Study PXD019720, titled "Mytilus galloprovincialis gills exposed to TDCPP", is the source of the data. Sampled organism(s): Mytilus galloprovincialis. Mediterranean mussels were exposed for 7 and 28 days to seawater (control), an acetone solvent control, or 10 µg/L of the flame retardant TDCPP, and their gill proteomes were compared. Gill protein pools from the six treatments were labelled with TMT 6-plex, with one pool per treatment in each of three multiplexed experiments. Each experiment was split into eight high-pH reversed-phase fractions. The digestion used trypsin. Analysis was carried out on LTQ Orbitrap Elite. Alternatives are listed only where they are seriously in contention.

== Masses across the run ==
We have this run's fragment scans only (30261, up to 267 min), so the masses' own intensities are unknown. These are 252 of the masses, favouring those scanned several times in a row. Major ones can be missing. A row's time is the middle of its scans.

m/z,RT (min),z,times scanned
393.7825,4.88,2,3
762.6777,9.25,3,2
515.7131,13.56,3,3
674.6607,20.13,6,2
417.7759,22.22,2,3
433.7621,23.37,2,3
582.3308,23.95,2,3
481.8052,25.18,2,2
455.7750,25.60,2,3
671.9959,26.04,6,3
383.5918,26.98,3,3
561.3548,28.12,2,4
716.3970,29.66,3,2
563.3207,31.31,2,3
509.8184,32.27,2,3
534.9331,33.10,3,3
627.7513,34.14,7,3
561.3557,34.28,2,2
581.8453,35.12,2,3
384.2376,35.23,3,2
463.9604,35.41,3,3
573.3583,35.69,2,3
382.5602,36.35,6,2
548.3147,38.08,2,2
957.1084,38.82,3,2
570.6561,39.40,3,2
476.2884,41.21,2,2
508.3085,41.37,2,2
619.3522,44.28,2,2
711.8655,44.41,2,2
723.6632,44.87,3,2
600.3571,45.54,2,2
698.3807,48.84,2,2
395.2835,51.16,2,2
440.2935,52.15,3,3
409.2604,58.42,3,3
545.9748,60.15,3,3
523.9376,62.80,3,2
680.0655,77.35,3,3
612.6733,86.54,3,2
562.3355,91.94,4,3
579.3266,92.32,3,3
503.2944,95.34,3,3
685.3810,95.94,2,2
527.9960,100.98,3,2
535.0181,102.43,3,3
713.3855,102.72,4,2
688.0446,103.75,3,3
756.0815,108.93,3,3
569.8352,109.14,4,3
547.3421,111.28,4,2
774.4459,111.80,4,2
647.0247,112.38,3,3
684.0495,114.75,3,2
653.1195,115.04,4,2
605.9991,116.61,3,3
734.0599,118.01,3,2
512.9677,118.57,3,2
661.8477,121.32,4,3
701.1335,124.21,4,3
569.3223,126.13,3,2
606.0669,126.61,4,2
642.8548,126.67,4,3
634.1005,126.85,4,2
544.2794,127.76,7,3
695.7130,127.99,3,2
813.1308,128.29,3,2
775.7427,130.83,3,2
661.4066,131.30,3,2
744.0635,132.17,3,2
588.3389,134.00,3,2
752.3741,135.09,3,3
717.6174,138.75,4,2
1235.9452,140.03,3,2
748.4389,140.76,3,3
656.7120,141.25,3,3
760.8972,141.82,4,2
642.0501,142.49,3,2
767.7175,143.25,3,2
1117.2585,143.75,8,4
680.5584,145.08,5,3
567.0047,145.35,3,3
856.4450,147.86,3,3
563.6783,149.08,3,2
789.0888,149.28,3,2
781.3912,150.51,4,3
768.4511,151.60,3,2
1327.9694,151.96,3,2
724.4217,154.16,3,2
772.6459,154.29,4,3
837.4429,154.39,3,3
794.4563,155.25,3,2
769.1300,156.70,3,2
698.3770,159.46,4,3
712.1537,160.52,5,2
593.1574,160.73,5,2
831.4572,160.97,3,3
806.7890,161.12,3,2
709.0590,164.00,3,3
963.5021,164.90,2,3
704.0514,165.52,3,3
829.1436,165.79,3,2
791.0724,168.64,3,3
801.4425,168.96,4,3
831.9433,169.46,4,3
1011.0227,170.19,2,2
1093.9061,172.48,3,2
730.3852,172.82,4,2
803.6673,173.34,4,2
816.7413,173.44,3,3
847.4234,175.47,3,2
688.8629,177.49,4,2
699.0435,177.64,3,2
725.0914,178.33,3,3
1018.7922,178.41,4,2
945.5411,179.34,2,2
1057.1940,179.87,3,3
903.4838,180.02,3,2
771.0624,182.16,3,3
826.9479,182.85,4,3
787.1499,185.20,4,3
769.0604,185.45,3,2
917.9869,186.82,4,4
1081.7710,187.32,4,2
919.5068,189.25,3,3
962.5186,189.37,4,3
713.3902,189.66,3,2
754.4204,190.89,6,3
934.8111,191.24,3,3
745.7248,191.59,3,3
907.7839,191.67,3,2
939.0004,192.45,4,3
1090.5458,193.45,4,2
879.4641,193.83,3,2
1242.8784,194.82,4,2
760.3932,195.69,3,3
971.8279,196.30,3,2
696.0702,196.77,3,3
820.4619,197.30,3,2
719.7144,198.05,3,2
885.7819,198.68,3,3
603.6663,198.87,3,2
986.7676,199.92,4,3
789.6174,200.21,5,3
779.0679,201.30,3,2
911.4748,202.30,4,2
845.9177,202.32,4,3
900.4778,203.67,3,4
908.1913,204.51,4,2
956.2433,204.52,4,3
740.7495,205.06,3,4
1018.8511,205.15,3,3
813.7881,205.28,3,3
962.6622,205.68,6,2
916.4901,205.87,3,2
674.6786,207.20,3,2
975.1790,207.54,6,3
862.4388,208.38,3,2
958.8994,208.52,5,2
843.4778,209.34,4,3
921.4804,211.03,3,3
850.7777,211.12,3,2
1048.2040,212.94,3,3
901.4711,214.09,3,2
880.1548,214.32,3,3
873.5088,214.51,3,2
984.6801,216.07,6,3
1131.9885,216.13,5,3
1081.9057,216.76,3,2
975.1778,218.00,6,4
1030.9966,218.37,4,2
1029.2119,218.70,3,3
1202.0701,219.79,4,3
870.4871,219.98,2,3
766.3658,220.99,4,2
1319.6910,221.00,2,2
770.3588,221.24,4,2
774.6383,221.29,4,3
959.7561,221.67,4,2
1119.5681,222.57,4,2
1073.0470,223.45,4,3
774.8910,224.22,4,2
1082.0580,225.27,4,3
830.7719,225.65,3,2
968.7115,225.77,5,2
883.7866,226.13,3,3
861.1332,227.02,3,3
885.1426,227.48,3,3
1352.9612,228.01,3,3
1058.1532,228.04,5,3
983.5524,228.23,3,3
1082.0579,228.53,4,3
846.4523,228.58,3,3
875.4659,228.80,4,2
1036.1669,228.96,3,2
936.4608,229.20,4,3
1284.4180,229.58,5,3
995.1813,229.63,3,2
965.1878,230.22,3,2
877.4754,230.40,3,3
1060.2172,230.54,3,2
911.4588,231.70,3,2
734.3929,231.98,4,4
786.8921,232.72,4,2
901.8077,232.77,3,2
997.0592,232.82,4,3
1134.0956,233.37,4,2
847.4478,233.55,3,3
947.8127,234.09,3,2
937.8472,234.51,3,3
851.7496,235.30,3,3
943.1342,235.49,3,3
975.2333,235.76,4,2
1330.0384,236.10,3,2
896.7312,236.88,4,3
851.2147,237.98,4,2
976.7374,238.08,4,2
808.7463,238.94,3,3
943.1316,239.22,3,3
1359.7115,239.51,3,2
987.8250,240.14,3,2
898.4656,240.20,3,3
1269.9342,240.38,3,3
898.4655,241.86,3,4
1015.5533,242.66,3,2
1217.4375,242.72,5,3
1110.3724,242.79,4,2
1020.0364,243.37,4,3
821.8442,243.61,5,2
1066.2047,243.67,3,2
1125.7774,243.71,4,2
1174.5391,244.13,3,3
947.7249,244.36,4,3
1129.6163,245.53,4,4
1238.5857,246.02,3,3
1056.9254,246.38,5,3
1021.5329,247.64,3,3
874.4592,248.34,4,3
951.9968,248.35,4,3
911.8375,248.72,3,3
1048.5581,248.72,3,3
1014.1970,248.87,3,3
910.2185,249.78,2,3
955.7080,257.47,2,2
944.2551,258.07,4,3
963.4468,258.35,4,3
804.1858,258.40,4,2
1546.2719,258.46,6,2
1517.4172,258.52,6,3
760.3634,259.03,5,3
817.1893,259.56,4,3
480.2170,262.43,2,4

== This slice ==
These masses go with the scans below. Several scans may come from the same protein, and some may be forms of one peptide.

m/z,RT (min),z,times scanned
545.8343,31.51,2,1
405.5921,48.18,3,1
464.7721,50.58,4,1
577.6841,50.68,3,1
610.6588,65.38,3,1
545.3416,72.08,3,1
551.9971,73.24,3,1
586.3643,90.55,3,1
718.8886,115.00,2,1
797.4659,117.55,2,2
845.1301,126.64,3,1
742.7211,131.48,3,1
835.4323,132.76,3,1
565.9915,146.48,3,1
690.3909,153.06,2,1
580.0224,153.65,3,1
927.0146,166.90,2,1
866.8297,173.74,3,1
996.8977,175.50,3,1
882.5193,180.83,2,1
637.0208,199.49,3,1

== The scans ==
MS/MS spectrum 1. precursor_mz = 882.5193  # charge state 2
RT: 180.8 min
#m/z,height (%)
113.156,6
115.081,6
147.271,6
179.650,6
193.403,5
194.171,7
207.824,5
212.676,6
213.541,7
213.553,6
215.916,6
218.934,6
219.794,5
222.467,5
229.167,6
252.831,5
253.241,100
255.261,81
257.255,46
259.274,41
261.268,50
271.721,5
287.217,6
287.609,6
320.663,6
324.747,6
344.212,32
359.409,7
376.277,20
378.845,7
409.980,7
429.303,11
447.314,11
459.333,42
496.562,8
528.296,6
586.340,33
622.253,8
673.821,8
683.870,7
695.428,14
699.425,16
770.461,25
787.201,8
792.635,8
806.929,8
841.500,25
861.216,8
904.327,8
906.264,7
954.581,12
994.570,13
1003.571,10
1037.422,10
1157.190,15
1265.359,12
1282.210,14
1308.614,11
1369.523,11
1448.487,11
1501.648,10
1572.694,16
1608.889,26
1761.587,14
First choice: (tmt)-NLELAALDTFAK(tmt) - 0.99
Labelled peaks: 344.212 [b1], 376.277 [y1], 429.303 [a2], 447.314 [y2], 586.340 [b3], 695.428 [y4], 699.425 [b4], 770.461 [b5], 841.500 [b6], 954.581 [b7], 994.570 [y7]

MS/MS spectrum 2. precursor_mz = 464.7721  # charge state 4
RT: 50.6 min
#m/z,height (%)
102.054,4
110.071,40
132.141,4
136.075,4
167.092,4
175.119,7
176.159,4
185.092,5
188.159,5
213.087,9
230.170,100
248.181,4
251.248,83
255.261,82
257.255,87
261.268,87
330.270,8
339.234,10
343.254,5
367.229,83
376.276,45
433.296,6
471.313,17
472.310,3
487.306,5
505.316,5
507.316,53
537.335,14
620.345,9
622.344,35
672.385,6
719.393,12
First choice: (tmt)-HVAEK(tmt)NPDMK(tmt) - 0.99
Labelled peaks: 102.054 [imm. E], 110.071 [imm. H], 230.170 [cleaved tag], 339.234 [a1], 367.229 [b1], 376.276 [y1], 507.316 [y2], 537.335 [b3], 622.344 [y3], 672.385 [internal AEK(tmt)N], 719.393 [y4]

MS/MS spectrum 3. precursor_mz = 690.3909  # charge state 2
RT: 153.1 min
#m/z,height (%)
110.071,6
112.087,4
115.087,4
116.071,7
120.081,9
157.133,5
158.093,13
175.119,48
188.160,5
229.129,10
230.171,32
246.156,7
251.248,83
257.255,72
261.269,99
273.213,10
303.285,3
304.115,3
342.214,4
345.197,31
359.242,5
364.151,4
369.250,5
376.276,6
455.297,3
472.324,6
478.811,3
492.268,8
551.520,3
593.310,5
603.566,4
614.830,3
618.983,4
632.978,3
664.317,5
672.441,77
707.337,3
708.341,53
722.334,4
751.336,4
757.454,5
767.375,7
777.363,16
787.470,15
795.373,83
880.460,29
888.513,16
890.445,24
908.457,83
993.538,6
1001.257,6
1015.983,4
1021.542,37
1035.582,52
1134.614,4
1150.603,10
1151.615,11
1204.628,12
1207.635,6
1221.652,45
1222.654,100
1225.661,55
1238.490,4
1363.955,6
First choice: (tmt)-DFTDSLILAR - 0.85; (tmt)-DFTDSLLLAR - 0.15
Leucine and isoleucine cannot be told apart here.
Labelled peaks under the best match: 112.087 [imm. R-NH3], 120.081 [imm. F], 158.093 [y1-NH3], 175.119 [y1], 229.129 [y2-NH3], 230.171 [cleaved tag], 246.156 [y2], 304.115 [internal TDS], 342.214 [y3-NH3], 345.197 [b1], 359.242 [y3], 364.151 [internal FTD], 455.297 [y4-NH3], 472.324 [y4], 492.268 [b2], 593.310 [b3], 672.441 [y6], 708.341 [b4], 767.375 [a5], 777.363 [b5-H2O], 787.470 [y7], 795.373 [b5], 880.460 [a6], 888.513 [y8], 890.445 [b6-H2O], 908.457 [b6], 1021.542 [b7], 1035.582 [y9]

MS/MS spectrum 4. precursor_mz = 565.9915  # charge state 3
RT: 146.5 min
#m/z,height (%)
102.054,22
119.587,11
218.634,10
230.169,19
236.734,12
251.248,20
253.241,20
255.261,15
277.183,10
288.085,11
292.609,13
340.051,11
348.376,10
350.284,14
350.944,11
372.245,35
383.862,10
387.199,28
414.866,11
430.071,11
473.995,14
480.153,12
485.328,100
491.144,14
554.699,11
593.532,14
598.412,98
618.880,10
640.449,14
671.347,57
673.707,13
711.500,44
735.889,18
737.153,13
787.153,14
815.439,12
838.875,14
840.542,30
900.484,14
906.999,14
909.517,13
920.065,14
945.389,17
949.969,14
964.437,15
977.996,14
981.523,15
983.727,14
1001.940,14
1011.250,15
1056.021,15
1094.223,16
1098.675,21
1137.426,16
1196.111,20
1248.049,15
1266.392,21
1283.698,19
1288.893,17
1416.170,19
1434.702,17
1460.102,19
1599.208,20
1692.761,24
First choice: (tmt)-AALILENAGINPDR - 0.99
Labelled peaks: 102.054 [imm. E], 230.169 [cleaved tag], 372.245 [b2], 387.199 [y3], 485.328 [b3], 598.412 [b4], 671.347 [y6], 711.500 [b5], 840.542 [b6]

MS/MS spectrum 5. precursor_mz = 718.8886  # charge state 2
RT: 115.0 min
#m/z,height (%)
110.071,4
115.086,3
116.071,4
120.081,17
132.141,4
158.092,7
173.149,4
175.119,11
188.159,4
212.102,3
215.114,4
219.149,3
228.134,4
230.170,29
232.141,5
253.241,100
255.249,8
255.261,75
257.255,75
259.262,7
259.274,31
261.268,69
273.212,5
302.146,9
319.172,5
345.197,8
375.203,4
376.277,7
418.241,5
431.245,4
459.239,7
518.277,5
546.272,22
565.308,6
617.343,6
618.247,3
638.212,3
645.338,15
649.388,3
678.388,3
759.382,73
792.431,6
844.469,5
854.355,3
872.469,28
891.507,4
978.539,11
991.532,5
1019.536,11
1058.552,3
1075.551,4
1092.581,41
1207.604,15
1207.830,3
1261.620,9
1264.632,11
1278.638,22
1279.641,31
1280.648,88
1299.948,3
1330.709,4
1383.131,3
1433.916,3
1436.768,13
First choice: (tmt)-DNSVNIFVSGR - 0.99
Labelled peaks: 120.081 [imm. F], 158.092 [y1-NH3], 175.119 [y1], 215.114 [y2-NH3], 230.170 [cleaved tag], 232.141 [y2], 302.146 [y3-NH3], 319.172 [y3], 345.197 [b1], 375.203 [internal NIF], 418.241 [y4], 431.245 [a2], 459.239 [b2], 518.277 [a3], 546.272 [b3], 565.308 [y5], 617.343 [a4], 645.338 [b4], 678.388 [y6], 759.382 [b5], 792.431 [y7], 844.469 [a6], 872.469 [b6], 891.507 [y8], 978.539 [y9], 1019.536 [b7], 1075.551 [y10-NH3], 1092.581 [y10], 1436.768 [precursor]

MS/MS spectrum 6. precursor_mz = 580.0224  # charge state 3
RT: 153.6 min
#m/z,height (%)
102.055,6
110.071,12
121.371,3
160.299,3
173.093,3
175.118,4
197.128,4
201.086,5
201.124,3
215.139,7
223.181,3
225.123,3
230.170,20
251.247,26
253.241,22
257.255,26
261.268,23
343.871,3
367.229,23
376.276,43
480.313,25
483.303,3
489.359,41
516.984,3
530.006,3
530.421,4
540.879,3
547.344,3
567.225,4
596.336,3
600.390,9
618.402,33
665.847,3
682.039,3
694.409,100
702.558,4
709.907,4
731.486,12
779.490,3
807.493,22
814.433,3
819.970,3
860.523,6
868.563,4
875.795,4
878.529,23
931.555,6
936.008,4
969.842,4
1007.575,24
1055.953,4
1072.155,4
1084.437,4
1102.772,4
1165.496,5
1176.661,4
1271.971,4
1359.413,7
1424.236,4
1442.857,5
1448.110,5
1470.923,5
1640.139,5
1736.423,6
First choice: (tmt)-HLVDLAELELK(tmt) - 0.99
Labelled peaks: 102.055 [imm. E], 110.071 [imm. H], 173.093 [internal AE-CO], 201.086 [internal AE], 230.170 [cleaved tag], 367.229 [b1], 376.276 [y1], 480.313 [b2], 489.359 [y2], 600.390 [y3-H2O], 618.402 [y3], 694.409 [b4], 731.486 [y4], 807.493 [b5], 860.523 [y5], 878.529 [b6], 1007.575 [b7]

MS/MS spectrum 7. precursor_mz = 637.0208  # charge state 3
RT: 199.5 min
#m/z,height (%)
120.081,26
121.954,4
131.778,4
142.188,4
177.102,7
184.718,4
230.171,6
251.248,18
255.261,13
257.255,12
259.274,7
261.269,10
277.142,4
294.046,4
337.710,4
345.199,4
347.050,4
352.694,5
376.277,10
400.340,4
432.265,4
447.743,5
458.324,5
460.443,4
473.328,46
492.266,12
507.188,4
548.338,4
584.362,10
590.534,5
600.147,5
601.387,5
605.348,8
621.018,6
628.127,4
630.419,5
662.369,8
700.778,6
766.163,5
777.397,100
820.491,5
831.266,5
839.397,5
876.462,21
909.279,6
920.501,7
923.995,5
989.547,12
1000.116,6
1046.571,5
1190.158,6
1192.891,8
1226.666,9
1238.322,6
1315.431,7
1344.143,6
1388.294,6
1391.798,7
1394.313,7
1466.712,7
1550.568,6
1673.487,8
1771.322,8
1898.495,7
First choice: (tmt)-DFIGDVLGFDQPK(tmt) - 0.99
Labelled peaks: 120.081 [imm. F], 230.171 [cleaved tag], 345.199 [b1], 376.277 [y1], 473.328 [y2], 492.266 [b2], 584.362 [y3-NH3], 601.387 [y3], 605.348 [b3], 662.369 [b4], 777.397 [b5], 876.462 [b6], 920.501 [y6], 989.547 [b7], 1046.571 [b8]

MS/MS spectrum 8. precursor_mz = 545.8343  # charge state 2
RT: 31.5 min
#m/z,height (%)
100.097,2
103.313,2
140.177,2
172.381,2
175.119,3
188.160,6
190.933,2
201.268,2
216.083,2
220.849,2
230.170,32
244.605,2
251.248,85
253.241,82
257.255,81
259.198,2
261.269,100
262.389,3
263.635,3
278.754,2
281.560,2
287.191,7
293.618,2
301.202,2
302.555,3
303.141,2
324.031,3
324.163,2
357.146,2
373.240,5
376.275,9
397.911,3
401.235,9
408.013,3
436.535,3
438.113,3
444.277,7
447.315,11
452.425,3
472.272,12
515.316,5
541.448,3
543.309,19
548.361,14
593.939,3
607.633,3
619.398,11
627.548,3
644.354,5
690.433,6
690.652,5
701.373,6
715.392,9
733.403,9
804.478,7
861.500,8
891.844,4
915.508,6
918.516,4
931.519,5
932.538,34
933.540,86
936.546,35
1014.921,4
First choice: (tmt)-GNAATAK(tmt) - 0.99
Labelled peaks: 230.170 [cleaved tag], 259.198 [a1], 287.191 [b1], 373.240 [a2], 376.275 [y1], 401.235 [b2], 444.277 [a3], 447.315 [y2], 472.272 [b3], 515.316 [a4], 543.309 [b4], 548.361 [y3], 619.398 [y4], 644.354 [b5], 690.433 [y5], 715.392 [b6], 804.478 [y6]

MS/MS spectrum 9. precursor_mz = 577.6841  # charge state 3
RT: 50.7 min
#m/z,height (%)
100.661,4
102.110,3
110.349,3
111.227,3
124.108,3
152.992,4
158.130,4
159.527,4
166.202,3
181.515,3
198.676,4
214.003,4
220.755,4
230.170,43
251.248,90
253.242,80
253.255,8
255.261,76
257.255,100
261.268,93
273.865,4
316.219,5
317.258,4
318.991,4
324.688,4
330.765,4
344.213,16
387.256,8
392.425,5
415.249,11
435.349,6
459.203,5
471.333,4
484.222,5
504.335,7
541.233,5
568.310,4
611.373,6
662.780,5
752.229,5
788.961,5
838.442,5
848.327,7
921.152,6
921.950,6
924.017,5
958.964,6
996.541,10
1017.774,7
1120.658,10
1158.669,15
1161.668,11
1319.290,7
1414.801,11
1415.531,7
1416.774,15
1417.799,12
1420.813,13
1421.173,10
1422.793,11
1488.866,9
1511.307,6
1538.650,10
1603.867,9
First choice: (tmt)-NAPVGSK(tmt)DQK(tmt) - 0.50
Labelled peaks: 230.170 [cleaved tag], 316.219 [a1], 344.213 [b1], 387.256 [a2], 415.249 [b2], 504.335 [y2], 611.373 [b4]

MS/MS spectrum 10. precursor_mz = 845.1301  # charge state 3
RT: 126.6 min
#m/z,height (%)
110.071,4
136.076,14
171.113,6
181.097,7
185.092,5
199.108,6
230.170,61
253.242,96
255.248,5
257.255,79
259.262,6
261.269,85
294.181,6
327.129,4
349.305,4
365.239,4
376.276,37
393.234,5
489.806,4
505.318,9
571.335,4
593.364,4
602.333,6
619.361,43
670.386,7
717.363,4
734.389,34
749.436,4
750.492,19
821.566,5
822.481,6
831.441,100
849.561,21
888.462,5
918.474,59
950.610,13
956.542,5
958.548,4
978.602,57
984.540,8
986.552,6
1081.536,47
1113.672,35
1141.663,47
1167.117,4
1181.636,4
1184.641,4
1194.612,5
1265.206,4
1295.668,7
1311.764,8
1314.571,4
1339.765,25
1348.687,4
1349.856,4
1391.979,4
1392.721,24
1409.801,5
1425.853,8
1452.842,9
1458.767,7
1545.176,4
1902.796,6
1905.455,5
First choice: (tmt)-YK(tmt)VEYPTLYSPDNEK(tmt) - 0.99
Labelled peaks: 136.076 [imm. Y], 171.113 [internal PT-CO], 181.097 [internal PT-H2O], 185.092 [internal SP], 199.108 [internal PT], 230.170 [cleaved tag], 327.129 [internal PDN], 365.239 [a1], 376.276 [y1], 393.234 [b1], 489.806 [b4(2+)], 505.318 [y2], 571.335 [b5(2+)], 602.333 [y3-NH3], 619.361 [y3], 670.386 [b7(2+)], 717.363 [y4-NH3], 734.389 [y4], 749.436 [internal K(tmt)VEY], 750.492 [b2], 821.566 [a3], 831.441 [y5], 849.561 [b3], 918.474 [y6], 950.610 [a4], 978.602 [b4], 1081.536 [y7], 1113.672 [a5], 1141.663 [b5], 1194.612 [y8], 1295.668 [y9], 1311.764 [a7], 1339.765 [b7], 1392.721 [y10], 1452.842 [b8]

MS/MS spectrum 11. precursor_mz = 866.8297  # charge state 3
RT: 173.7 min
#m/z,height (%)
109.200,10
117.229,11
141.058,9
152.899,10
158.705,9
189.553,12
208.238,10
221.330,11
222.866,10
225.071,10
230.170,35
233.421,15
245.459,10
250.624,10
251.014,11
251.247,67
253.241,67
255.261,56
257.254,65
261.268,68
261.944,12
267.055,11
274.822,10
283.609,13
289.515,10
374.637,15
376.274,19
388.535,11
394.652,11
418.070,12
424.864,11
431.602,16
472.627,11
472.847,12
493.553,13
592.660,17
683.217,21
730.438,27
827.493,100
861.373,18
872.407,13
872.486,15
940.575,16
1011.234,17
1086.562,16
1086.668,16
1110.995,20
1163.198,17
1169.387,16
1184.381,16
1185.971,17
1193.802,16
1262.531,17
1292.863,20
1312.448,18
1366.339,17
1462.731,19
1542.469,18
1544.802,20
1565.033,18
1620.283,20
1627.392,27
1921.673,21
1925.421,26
First choice: (tmt)-QDDGSEVK(tmt)DIILPPWAK(tmt) - 0.90
Labelled peaks: 230.170 [cleaved tag], 376.274 [y1], 730.438 [y4], 827.493 [y5], 861.373 [b6], 940.575 [y6]

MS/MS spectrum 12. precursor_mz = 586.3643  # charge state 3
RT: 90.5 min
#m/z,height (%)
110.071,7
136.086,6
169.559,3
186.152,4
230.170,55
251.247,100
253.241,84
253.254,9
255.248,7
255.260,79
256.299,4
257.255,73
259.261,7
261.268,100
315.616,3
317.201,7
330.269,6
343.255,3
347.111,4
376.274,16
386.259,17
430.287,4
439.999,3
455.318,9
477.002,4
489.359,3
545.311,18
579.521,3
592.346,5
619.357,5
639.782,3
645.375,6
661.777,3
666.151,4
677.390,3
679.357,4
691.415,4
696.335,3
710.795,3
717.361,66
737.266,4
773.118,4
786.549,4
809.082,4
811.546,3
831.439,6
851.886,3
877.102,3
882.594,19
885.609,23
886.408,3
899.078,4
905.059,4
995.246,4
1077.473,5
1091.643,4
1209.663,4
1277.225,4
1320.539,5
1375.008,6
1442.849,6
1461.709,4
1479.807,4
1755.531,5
First choice: (tmt)-SLDGDPK(tmt)PLK(tmt) - 0.75
Labelled peaks: 230.170 [cleaved tag], 317.201 [b1], 376.274 [y1], 430.287 [b2], 489.359 [y2], 545.311 [b3], 691.415 [b9(2+)], 717.361 [b5]

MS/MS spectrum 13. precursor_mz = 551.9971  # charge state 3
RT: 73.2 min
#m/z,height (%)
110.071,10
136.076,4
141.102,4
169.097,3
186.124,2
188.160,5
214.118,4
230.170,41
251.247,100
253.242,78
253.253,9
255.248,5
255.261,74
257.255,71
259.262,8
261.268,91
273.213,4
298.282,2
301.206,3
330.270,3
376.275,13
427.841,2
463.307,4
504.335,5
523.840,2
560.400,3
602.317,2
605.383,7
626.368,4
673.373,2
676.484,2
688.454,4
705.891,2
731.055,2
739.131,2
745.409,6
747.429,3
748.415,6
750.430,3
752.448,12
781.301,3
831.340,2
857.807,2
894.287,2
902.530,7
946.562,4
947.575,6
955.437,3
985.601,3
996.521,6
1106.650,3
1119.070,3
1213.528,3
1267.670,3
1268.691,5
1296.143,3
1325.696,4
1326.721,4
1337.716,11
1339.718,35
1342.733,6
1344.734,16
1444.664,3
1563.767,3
First choice: (tmt)-AK(tmt)EDFTQK(tmt) - 0.90
Labelled peaks: 230.170 [cleaved tag], 273.213 [a1], 301.206 [b1], 376.275 [y1], 504.335 [y2], 605.383 [y3], 752.448 [y4], 902.530 [b4], 996.521 [y6]

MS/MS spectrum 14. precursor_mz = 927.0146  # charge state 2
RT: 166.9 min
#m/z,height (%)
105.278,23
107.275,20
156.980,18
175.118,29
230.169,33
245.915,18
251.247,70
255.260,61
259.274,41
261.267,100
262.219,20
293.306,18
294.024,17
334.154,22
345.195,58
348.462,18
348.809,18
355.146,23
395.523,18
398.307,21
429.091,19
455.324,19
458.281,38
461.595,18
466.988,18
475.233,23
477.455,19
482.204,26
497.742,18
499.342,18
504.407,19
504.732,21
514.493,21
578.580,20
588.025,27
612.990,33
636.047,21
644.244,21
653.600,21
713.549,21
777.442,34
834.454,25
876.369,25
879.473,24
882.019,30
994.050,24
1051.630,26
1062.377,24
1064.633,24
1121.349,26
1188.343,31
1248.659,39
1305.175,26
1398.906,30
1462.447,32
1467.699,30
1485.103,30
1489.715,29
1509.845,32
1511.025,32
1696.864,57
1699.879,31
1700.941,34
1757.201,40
First choice: (tmt)-DIFTAGIETSTVTLR - 0.80
Labelled peaks: 175.118 [y1], 230.169 [cleaved tag], 345.195 [b1], 458.281 [b2], 777.442 [b5], 834.454 [b6], 1248.659 [y12]

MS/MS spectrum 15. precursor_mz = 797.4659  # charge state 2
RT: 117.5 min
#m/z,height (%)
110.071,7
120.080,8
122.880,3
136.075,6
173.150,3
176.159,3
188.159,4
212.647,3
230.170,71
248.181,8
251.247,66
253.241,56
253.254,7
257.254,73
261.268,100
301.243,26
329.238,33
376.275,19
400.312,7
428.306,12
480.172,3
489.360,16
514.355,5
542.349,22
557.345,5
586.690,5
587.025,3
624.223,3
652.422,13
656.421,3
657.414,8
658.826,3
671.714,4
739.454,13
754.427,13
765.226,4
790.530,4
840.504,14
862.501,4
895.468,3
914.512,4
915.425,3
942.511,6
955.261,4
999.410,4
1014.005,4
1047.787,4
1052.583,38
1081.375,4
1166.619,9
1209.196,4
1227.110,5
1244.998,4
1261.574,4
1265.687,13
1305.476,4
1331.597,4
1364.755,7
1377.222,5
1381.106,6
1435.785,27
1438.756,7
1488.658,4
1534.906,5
First choice: (tmt)-VVNPDTSYLK(tmt) - 0.99
Labelled peaks: 136.075 [imm. Y], 230.170 [cleaved tag], 301.243 [a1], 329.238 [b1], 376.275 [y1], 400.312 [a2], 428.306 [b2], 489.360 [y2], 514.355 [a3], 542.349 [b3], 652.422 [y3], 739.454 [y4], 754.427 [b5], 840.504 [y5], 914.512 [a7], 942.511 [b7], 1052.583 [y7], 1166.619 [y8], 1265.687 [y9]

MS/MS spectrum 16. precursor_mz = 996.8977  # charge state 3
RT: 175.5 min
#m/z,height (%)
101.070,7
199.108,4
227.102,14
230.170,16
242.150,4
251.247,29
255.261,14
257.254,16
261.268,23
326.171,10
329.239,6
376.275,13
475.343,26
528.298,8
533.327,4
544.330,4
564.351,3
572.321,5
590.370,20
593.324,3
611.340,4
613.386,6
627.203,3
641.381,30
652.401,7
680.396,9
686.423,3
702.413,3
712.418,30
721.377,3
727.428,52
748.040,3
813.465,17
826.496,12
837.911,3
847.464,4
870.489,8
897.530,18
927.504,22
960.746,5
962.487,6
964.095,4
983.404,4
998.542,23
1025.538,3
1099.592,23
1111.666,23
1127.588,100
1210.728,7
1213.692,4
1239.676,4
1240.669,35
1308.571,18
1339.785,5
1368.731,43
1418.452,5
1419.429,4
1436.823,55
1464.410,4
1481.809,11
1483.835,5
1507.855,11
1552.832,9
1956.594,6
First choice: (tmt)-SGPGIATGGAEIQIAPEVLTAVHDVK(tmt) - 0.99
Labelled peaks: 101.070 [imm. Q], 199.108 [internal PE-CO], 227.102 [internal PE], 230.170 [cleaved tag], 242.150 [internal IQ], 326.171 [internal PEV], 376.275 [y1], 475.343 [y2], 528.298 [b4], 590.370 [y3], 611.340 [internal PEVLTA], 613.386 [a5], 641.381 [b5], 712.418 [b6], 727.428 [y4], 813.465 [b7], 826.496 [y5], 870.489 [b8], 897.530 [y6], 927.504 [b9], 998.542 [b10], 1099.592 [a11], 1111.666 [y8], 1127.588 [b11], 1210.728 [y9], 1240.669 [b12], 1339.785 [y10], 1368.731 [b13], 1436.823 [y11], 1481.809 [b14], 1507.855 [y12]

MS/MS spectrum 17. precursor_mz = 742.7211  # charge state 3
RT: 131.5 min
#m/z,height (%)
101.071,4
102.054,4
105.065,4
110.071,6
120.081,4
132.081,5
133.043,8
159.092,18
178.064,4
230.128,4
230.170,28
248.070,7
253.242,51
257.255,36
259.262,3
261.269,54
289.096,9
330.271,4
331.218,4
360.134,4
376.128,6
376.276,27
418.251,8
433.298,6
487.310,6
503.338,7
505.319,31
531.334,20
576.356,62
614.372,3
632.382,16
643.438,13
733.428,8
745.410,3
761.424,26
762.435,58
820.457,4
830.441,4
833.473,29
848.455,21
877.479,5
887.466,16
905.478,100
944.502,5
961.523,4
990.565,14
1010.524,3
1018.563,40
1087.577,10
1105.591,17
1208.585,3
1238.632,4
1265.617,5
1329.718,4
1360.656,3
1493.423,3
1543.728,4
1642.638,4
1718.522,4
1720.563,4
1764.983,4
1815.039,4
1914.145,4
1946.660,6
First choice: (tmt)-TSITESGISC(cam)QAWAEK(tmt) - 0.99
Labelled peaks: 101.071 [imm. Q], 102.054 [imm. E], 133.043 [imm. C(cam)], 159.092 [imm. W], 230.170 [cleaved tag], 248.070 [internal SC(cam)], 289.096 [internal C(cam)Q], 331.218 [b1], 360.134 [internal C(cam)QA], 376.128 [internal SC(cam)Q], 376.276 [y1], 418.251 [b2], 487.310 [y2-H2O], 503.338 [a3], 505.319 [y2], 531.334 [b3], 576.356 [y3], 614.372 [b4-H2O], 632.382 [b4], 733.428 [a5], 745.410 [y4-NH3], 761.424 [b5], 762.435 [y4], 820.457 [a6], 830.441 [b6-H2O], 833.473 [y5], 848.455 [b6], 877.479 [a7], 887.466 [b7-H2O], 905.478 [b7], 944.502 [y6-NH3], 961.523 [y6], 990.565 [a8], 1018.563 [b8], 1087.577 [b9-H2O], 1105.591 [b9], 1208.585 [y8], 1265.617 [b10]

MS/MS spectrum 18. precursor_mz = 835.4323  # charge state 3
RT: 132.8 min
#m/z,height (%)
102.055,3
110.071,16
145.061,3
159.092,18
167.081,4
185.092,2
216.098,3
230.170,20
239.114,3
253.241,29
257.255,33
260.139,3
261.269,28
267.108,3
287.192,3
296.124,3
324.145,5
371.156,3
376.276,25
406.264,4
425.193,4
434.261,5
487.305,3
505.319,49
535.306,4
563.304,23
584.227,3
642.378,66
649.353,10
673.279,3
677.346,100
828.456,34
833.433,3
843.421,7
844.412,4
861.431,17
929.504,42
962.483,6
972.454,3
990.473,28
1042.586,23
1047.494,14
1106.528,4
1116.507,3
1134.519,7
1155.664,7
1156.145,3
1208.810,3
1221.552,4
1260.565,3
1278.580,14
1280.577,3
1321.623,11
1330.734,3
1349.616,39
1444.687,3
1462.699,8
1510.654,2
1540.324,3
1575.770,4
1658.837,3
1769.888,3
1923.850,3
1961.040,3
First choice: (tmt)-GFENPSEGSSGALLTWHEK(tmt) - 0.99
Labelled peaks: 102.055 [imm. E], 110.071 [imm. H], 145.061 [internal GS], 159.092 [imm. W], 167.081 [internal PS-H2O], 185.092 [internal PS], 216.098 [internal SGA], 230.170 [cleaved tag], 239.114 [internal HE-CO], 267.108 [internal HE], 287.192 [b1], 324.145 [internal WH], 371.156 [internal PSEG], 376.276 [y1], 406.264 [a2], 425.193 [internal TWH], 434.261 [b2], 487.305 [y2-H2O], 505.319 [y2], 535.306 [a3], 563.304 [b3], 642.378 [y3], 649.353 [a4], 677.346 [b4], 828.456 [y4], 833.433 [a6], 843.421 [b6-H2O], 861.431 [b6], 929.504 [y5], 962.483 [y16-H2O(2+)], 972.454 [b7-H2O], 990.473 [b7], 1042.586 [y6], 1047.494 [b8], 1106.528 [a9], 1116.507 [b9-H2O], 1134.519 [b9], 1155.664 [y7], 1221.552 [b10], 1260.565 [b11-H2O], 1278.580 [b11], 1321.623 [a12], 1349.616 [b12], 1444.687 [b13-H2O], 1462.699 [b13]

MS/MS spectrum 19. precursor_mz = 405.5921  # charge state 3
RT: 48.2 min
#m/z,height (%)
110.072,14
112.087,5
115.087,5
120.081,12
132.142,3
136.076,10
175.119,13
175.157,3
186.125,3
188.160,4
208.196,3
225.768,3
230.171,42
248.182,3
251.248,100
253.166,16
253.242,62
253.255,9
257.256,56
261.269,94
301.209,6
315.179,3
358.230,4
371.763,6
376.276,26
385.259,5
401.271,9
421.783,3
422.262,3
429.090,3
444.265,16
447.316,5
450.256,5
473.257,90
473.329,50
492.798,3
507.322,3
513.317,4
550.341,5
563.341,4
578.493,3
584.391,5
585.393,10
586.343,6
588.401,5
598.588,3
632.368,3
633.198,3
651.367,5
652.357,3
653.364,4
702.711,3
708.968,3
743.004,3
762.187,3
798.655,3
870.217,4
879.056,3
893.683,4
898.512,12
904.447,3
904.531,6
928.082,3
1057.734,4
First choice: (tmt)-AGDIRPK(tmt) - 0.99
Labelled peaks: 112.087 [imm. R-NH3], 230.171 [cleaved tag], 301.209 [b1], 358.230 [b2], 371.763 [y4(2+)], 376.276 [y1], 473.257 [b3], 473.329 [y2], 586.343 [b4]

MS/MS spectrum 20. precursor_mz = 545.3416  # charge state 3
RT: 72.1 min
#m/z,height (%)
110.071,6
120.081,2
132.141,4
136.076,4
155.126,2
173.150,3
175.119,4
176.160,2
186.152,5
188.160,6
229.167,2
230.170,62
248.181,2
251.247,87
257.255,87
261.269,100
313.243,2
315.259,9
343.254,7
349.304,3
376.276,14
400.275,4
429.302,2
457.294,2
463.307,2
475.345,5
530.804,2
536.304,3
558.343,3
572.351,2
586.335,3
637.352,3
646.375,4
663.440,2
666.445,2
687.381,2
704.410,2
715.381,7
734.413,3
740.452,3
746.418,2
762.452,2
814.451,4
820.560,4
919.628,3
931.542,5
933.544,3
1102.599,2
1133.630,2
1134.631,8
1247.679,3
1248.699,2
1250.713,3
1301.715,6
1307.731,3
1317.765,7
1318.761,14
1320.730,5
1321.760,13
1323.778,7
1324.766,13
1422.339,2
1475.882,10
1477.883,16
First choice: (tmt)-INEEVSK(tmt)K(tmt) - 0.90
Labelled peaks: 230.170 [cleaved tag], 315.259 [a1], 343.254 [b1], 376.276 [y1], 429.302 [a2], 457.294 [b2], 558.343 [a3], 586.335 [b3], 646.375 [y7(2+)], 687.381 [a4], 715.381 [b4], 814.451 [b5], 820.560 [y3], 919.628 [y4]

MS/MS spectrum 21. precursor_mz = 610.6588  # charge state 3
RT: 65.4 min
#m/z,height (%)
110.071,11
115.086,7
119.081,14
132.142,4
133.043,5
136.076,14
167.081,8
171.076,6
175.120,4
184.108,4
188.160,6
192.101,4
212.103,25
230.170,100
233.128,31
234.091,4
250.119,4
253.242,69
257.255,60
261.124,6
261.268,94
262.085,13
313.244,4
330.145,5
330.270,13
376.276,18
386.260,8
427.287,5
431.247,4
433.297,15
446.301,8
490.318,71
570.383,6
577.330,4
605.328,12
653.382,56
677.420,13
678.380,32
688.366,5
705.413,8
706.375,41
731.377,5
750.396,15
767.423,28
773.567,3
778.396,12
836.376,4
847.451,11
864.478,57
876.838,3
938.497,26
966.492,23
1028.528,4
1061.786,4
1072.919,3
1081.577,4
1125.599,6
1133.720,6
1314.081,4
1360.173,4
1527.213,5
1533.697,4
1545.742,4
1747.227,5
First choice: TC(cam)SK(tmt)PYPNYGGK(tmt) - 0.99
Labelled peaks: 133.043 [imm. C(cam)], 136.076 [imm. Y], 230.170 [cleaved tag], 234.091 [a2], 262.085 [b2], 376.276 [y1], 433.297 [y2], 490.318 [y3], 605.328 [internal C(cam)SK(tmt)], 653.382 [y4], 678.380 [a4], 688.366 [b4-H2O], 705.413 [internal SK(tmt)PY], 706.375 [b4], 750.396 [y5-NH3], 767.423 [y5], 847.451 [y6-NH3], 864.478 [y6], 938.497 [a6], 966.492 [b6]

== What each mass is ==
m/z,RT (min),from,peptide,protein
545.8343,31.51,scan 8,(tmt)-GNAATAK(tmt),cAMP-dependent protein kinase (A0A8B6GIT1)
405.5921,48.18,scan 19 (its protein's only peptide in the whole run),(tmt)-AGDIRPK(tmt),Tetratricopeptide repeat protein 21B (A0A8B6CXN1) (rests on one peptide)
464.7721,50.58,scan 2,(tmt)-HVAEK(tmt)NPDMK(tmt),"Isocitrate dehydrogenase [NAD] subunit, mitochondrial (A0A8B6CIE6)"
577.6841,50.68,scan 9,(tmt)-NAPVGSK(tmt)DQK(tmt) (only a guess),"Actin-related protein 2/3 complex subunit 5 (A0A8B6DAL8), if the peptide is right"
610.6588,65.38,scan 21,TC(cam)SK(tmt)PYPNYGGK(tmt),Uncharacterized protein (A0A8B6ERS9)
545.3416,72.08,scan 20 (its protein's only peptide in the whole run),(tmt)-INEEVSK(tmt)K(tmt),Low axonemal quality protein:dynein heavy chain (A0A3L5TRC2) (rests on one peptide)
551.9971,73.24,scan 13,(tmt)-AK(tmt)EDFTQK(tmt),cAMP-dependent protein kinase (A0A8B6GIT1)
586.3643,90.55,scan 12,(tmt)-SLDGDPK(tmt)PLK(tmt) (uncertain),"RRM domain-containing protein (A0A8B6EXY4), if the peptide is right"
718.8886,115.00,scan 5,(tmt)-DNSVNIFVSGR,Uncharacterized protein (A0A8B6ERS9)
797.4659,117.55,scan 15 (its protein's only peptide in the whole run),(tmt)-VVNPDTSYLK(tmt),2'-5'-oligoadenylate synthetase 1 domain-containing protein (A0A8B6CBM1) (rests on one peptide)
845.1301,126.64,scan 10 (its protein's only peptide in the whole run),(tmt)-YK(tmt)VEYPTLYSPDNEK(tmt),"Glutathione S-transferase 3, mitochondrial (A0A8B6FZP1) (rests on one peptide)"
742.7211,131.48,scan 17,(tmt)-TSITESGISC(cam)QAWAEK(tmt),a variant or close relative of Uncharacterized protein (A0A8B6ERS9)
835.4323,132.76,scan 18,(tmt)-GFENPSEGSSGALLTWHEK(tmt),Actin-related protein 2/3 complex subunit 5 (A0A8B6DAL8)
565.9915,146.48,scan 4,(tmt)-AALILENAGINPDR,RRM domain-containing protein (A0A8B6EXY4)
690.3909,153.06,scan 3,(tmt)-DFTDSLILAR,Steroid 21-hydroxylase (A0A8B6CKP9)
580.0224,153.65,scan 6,(tmt)-HLVDLAELELK(tmt),Sorting nexin (A0A8B6E7P8)
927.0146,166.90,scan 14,(tmt)-DIFTAGIETSTVTLR (uncertain),"a variant or close relative of Steroid 21-hydroxylase (A0A8B6CKP9), if the peptide is right"
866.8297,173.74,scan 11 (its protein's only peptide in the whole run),(tmt)-QDDGSEVK(tmt)DIILPPWAK(tmt),BEACH domain-containing protein (A0A8B6EES1) (rests on one peptide)
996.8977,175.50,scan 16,(tmt)-SGPGIATGGAEIQIAPEVLTAVHDVK(tmt),Coactosin-like protein (A0A8B6FSW2)
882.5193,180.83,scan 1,(tmt)-NLELAALDTFAK(tmt),Uncharacterized protein (A0A8B6ERS9)
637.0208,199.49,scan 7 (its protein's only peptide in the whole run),(tmt)-DFIGDVLGFDQPK(tmt),CAP-Gly domain-containing protein (A0A8B6E8G8) (rests on one peptide)

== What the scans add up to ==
- Scans 1, 5, 17 and 21: 4 peptides of Uncharacterized protein (MGAL_10B020862, A0A8B6ERS9) or of its close relatives.
- Scans 8 and 13: 2 peptides of cAMP-dependent protein kinase (MGAL_10B009927, A0A8B6GIT1). These scans cover residues 2-8 and 23-30 of its 351 residues.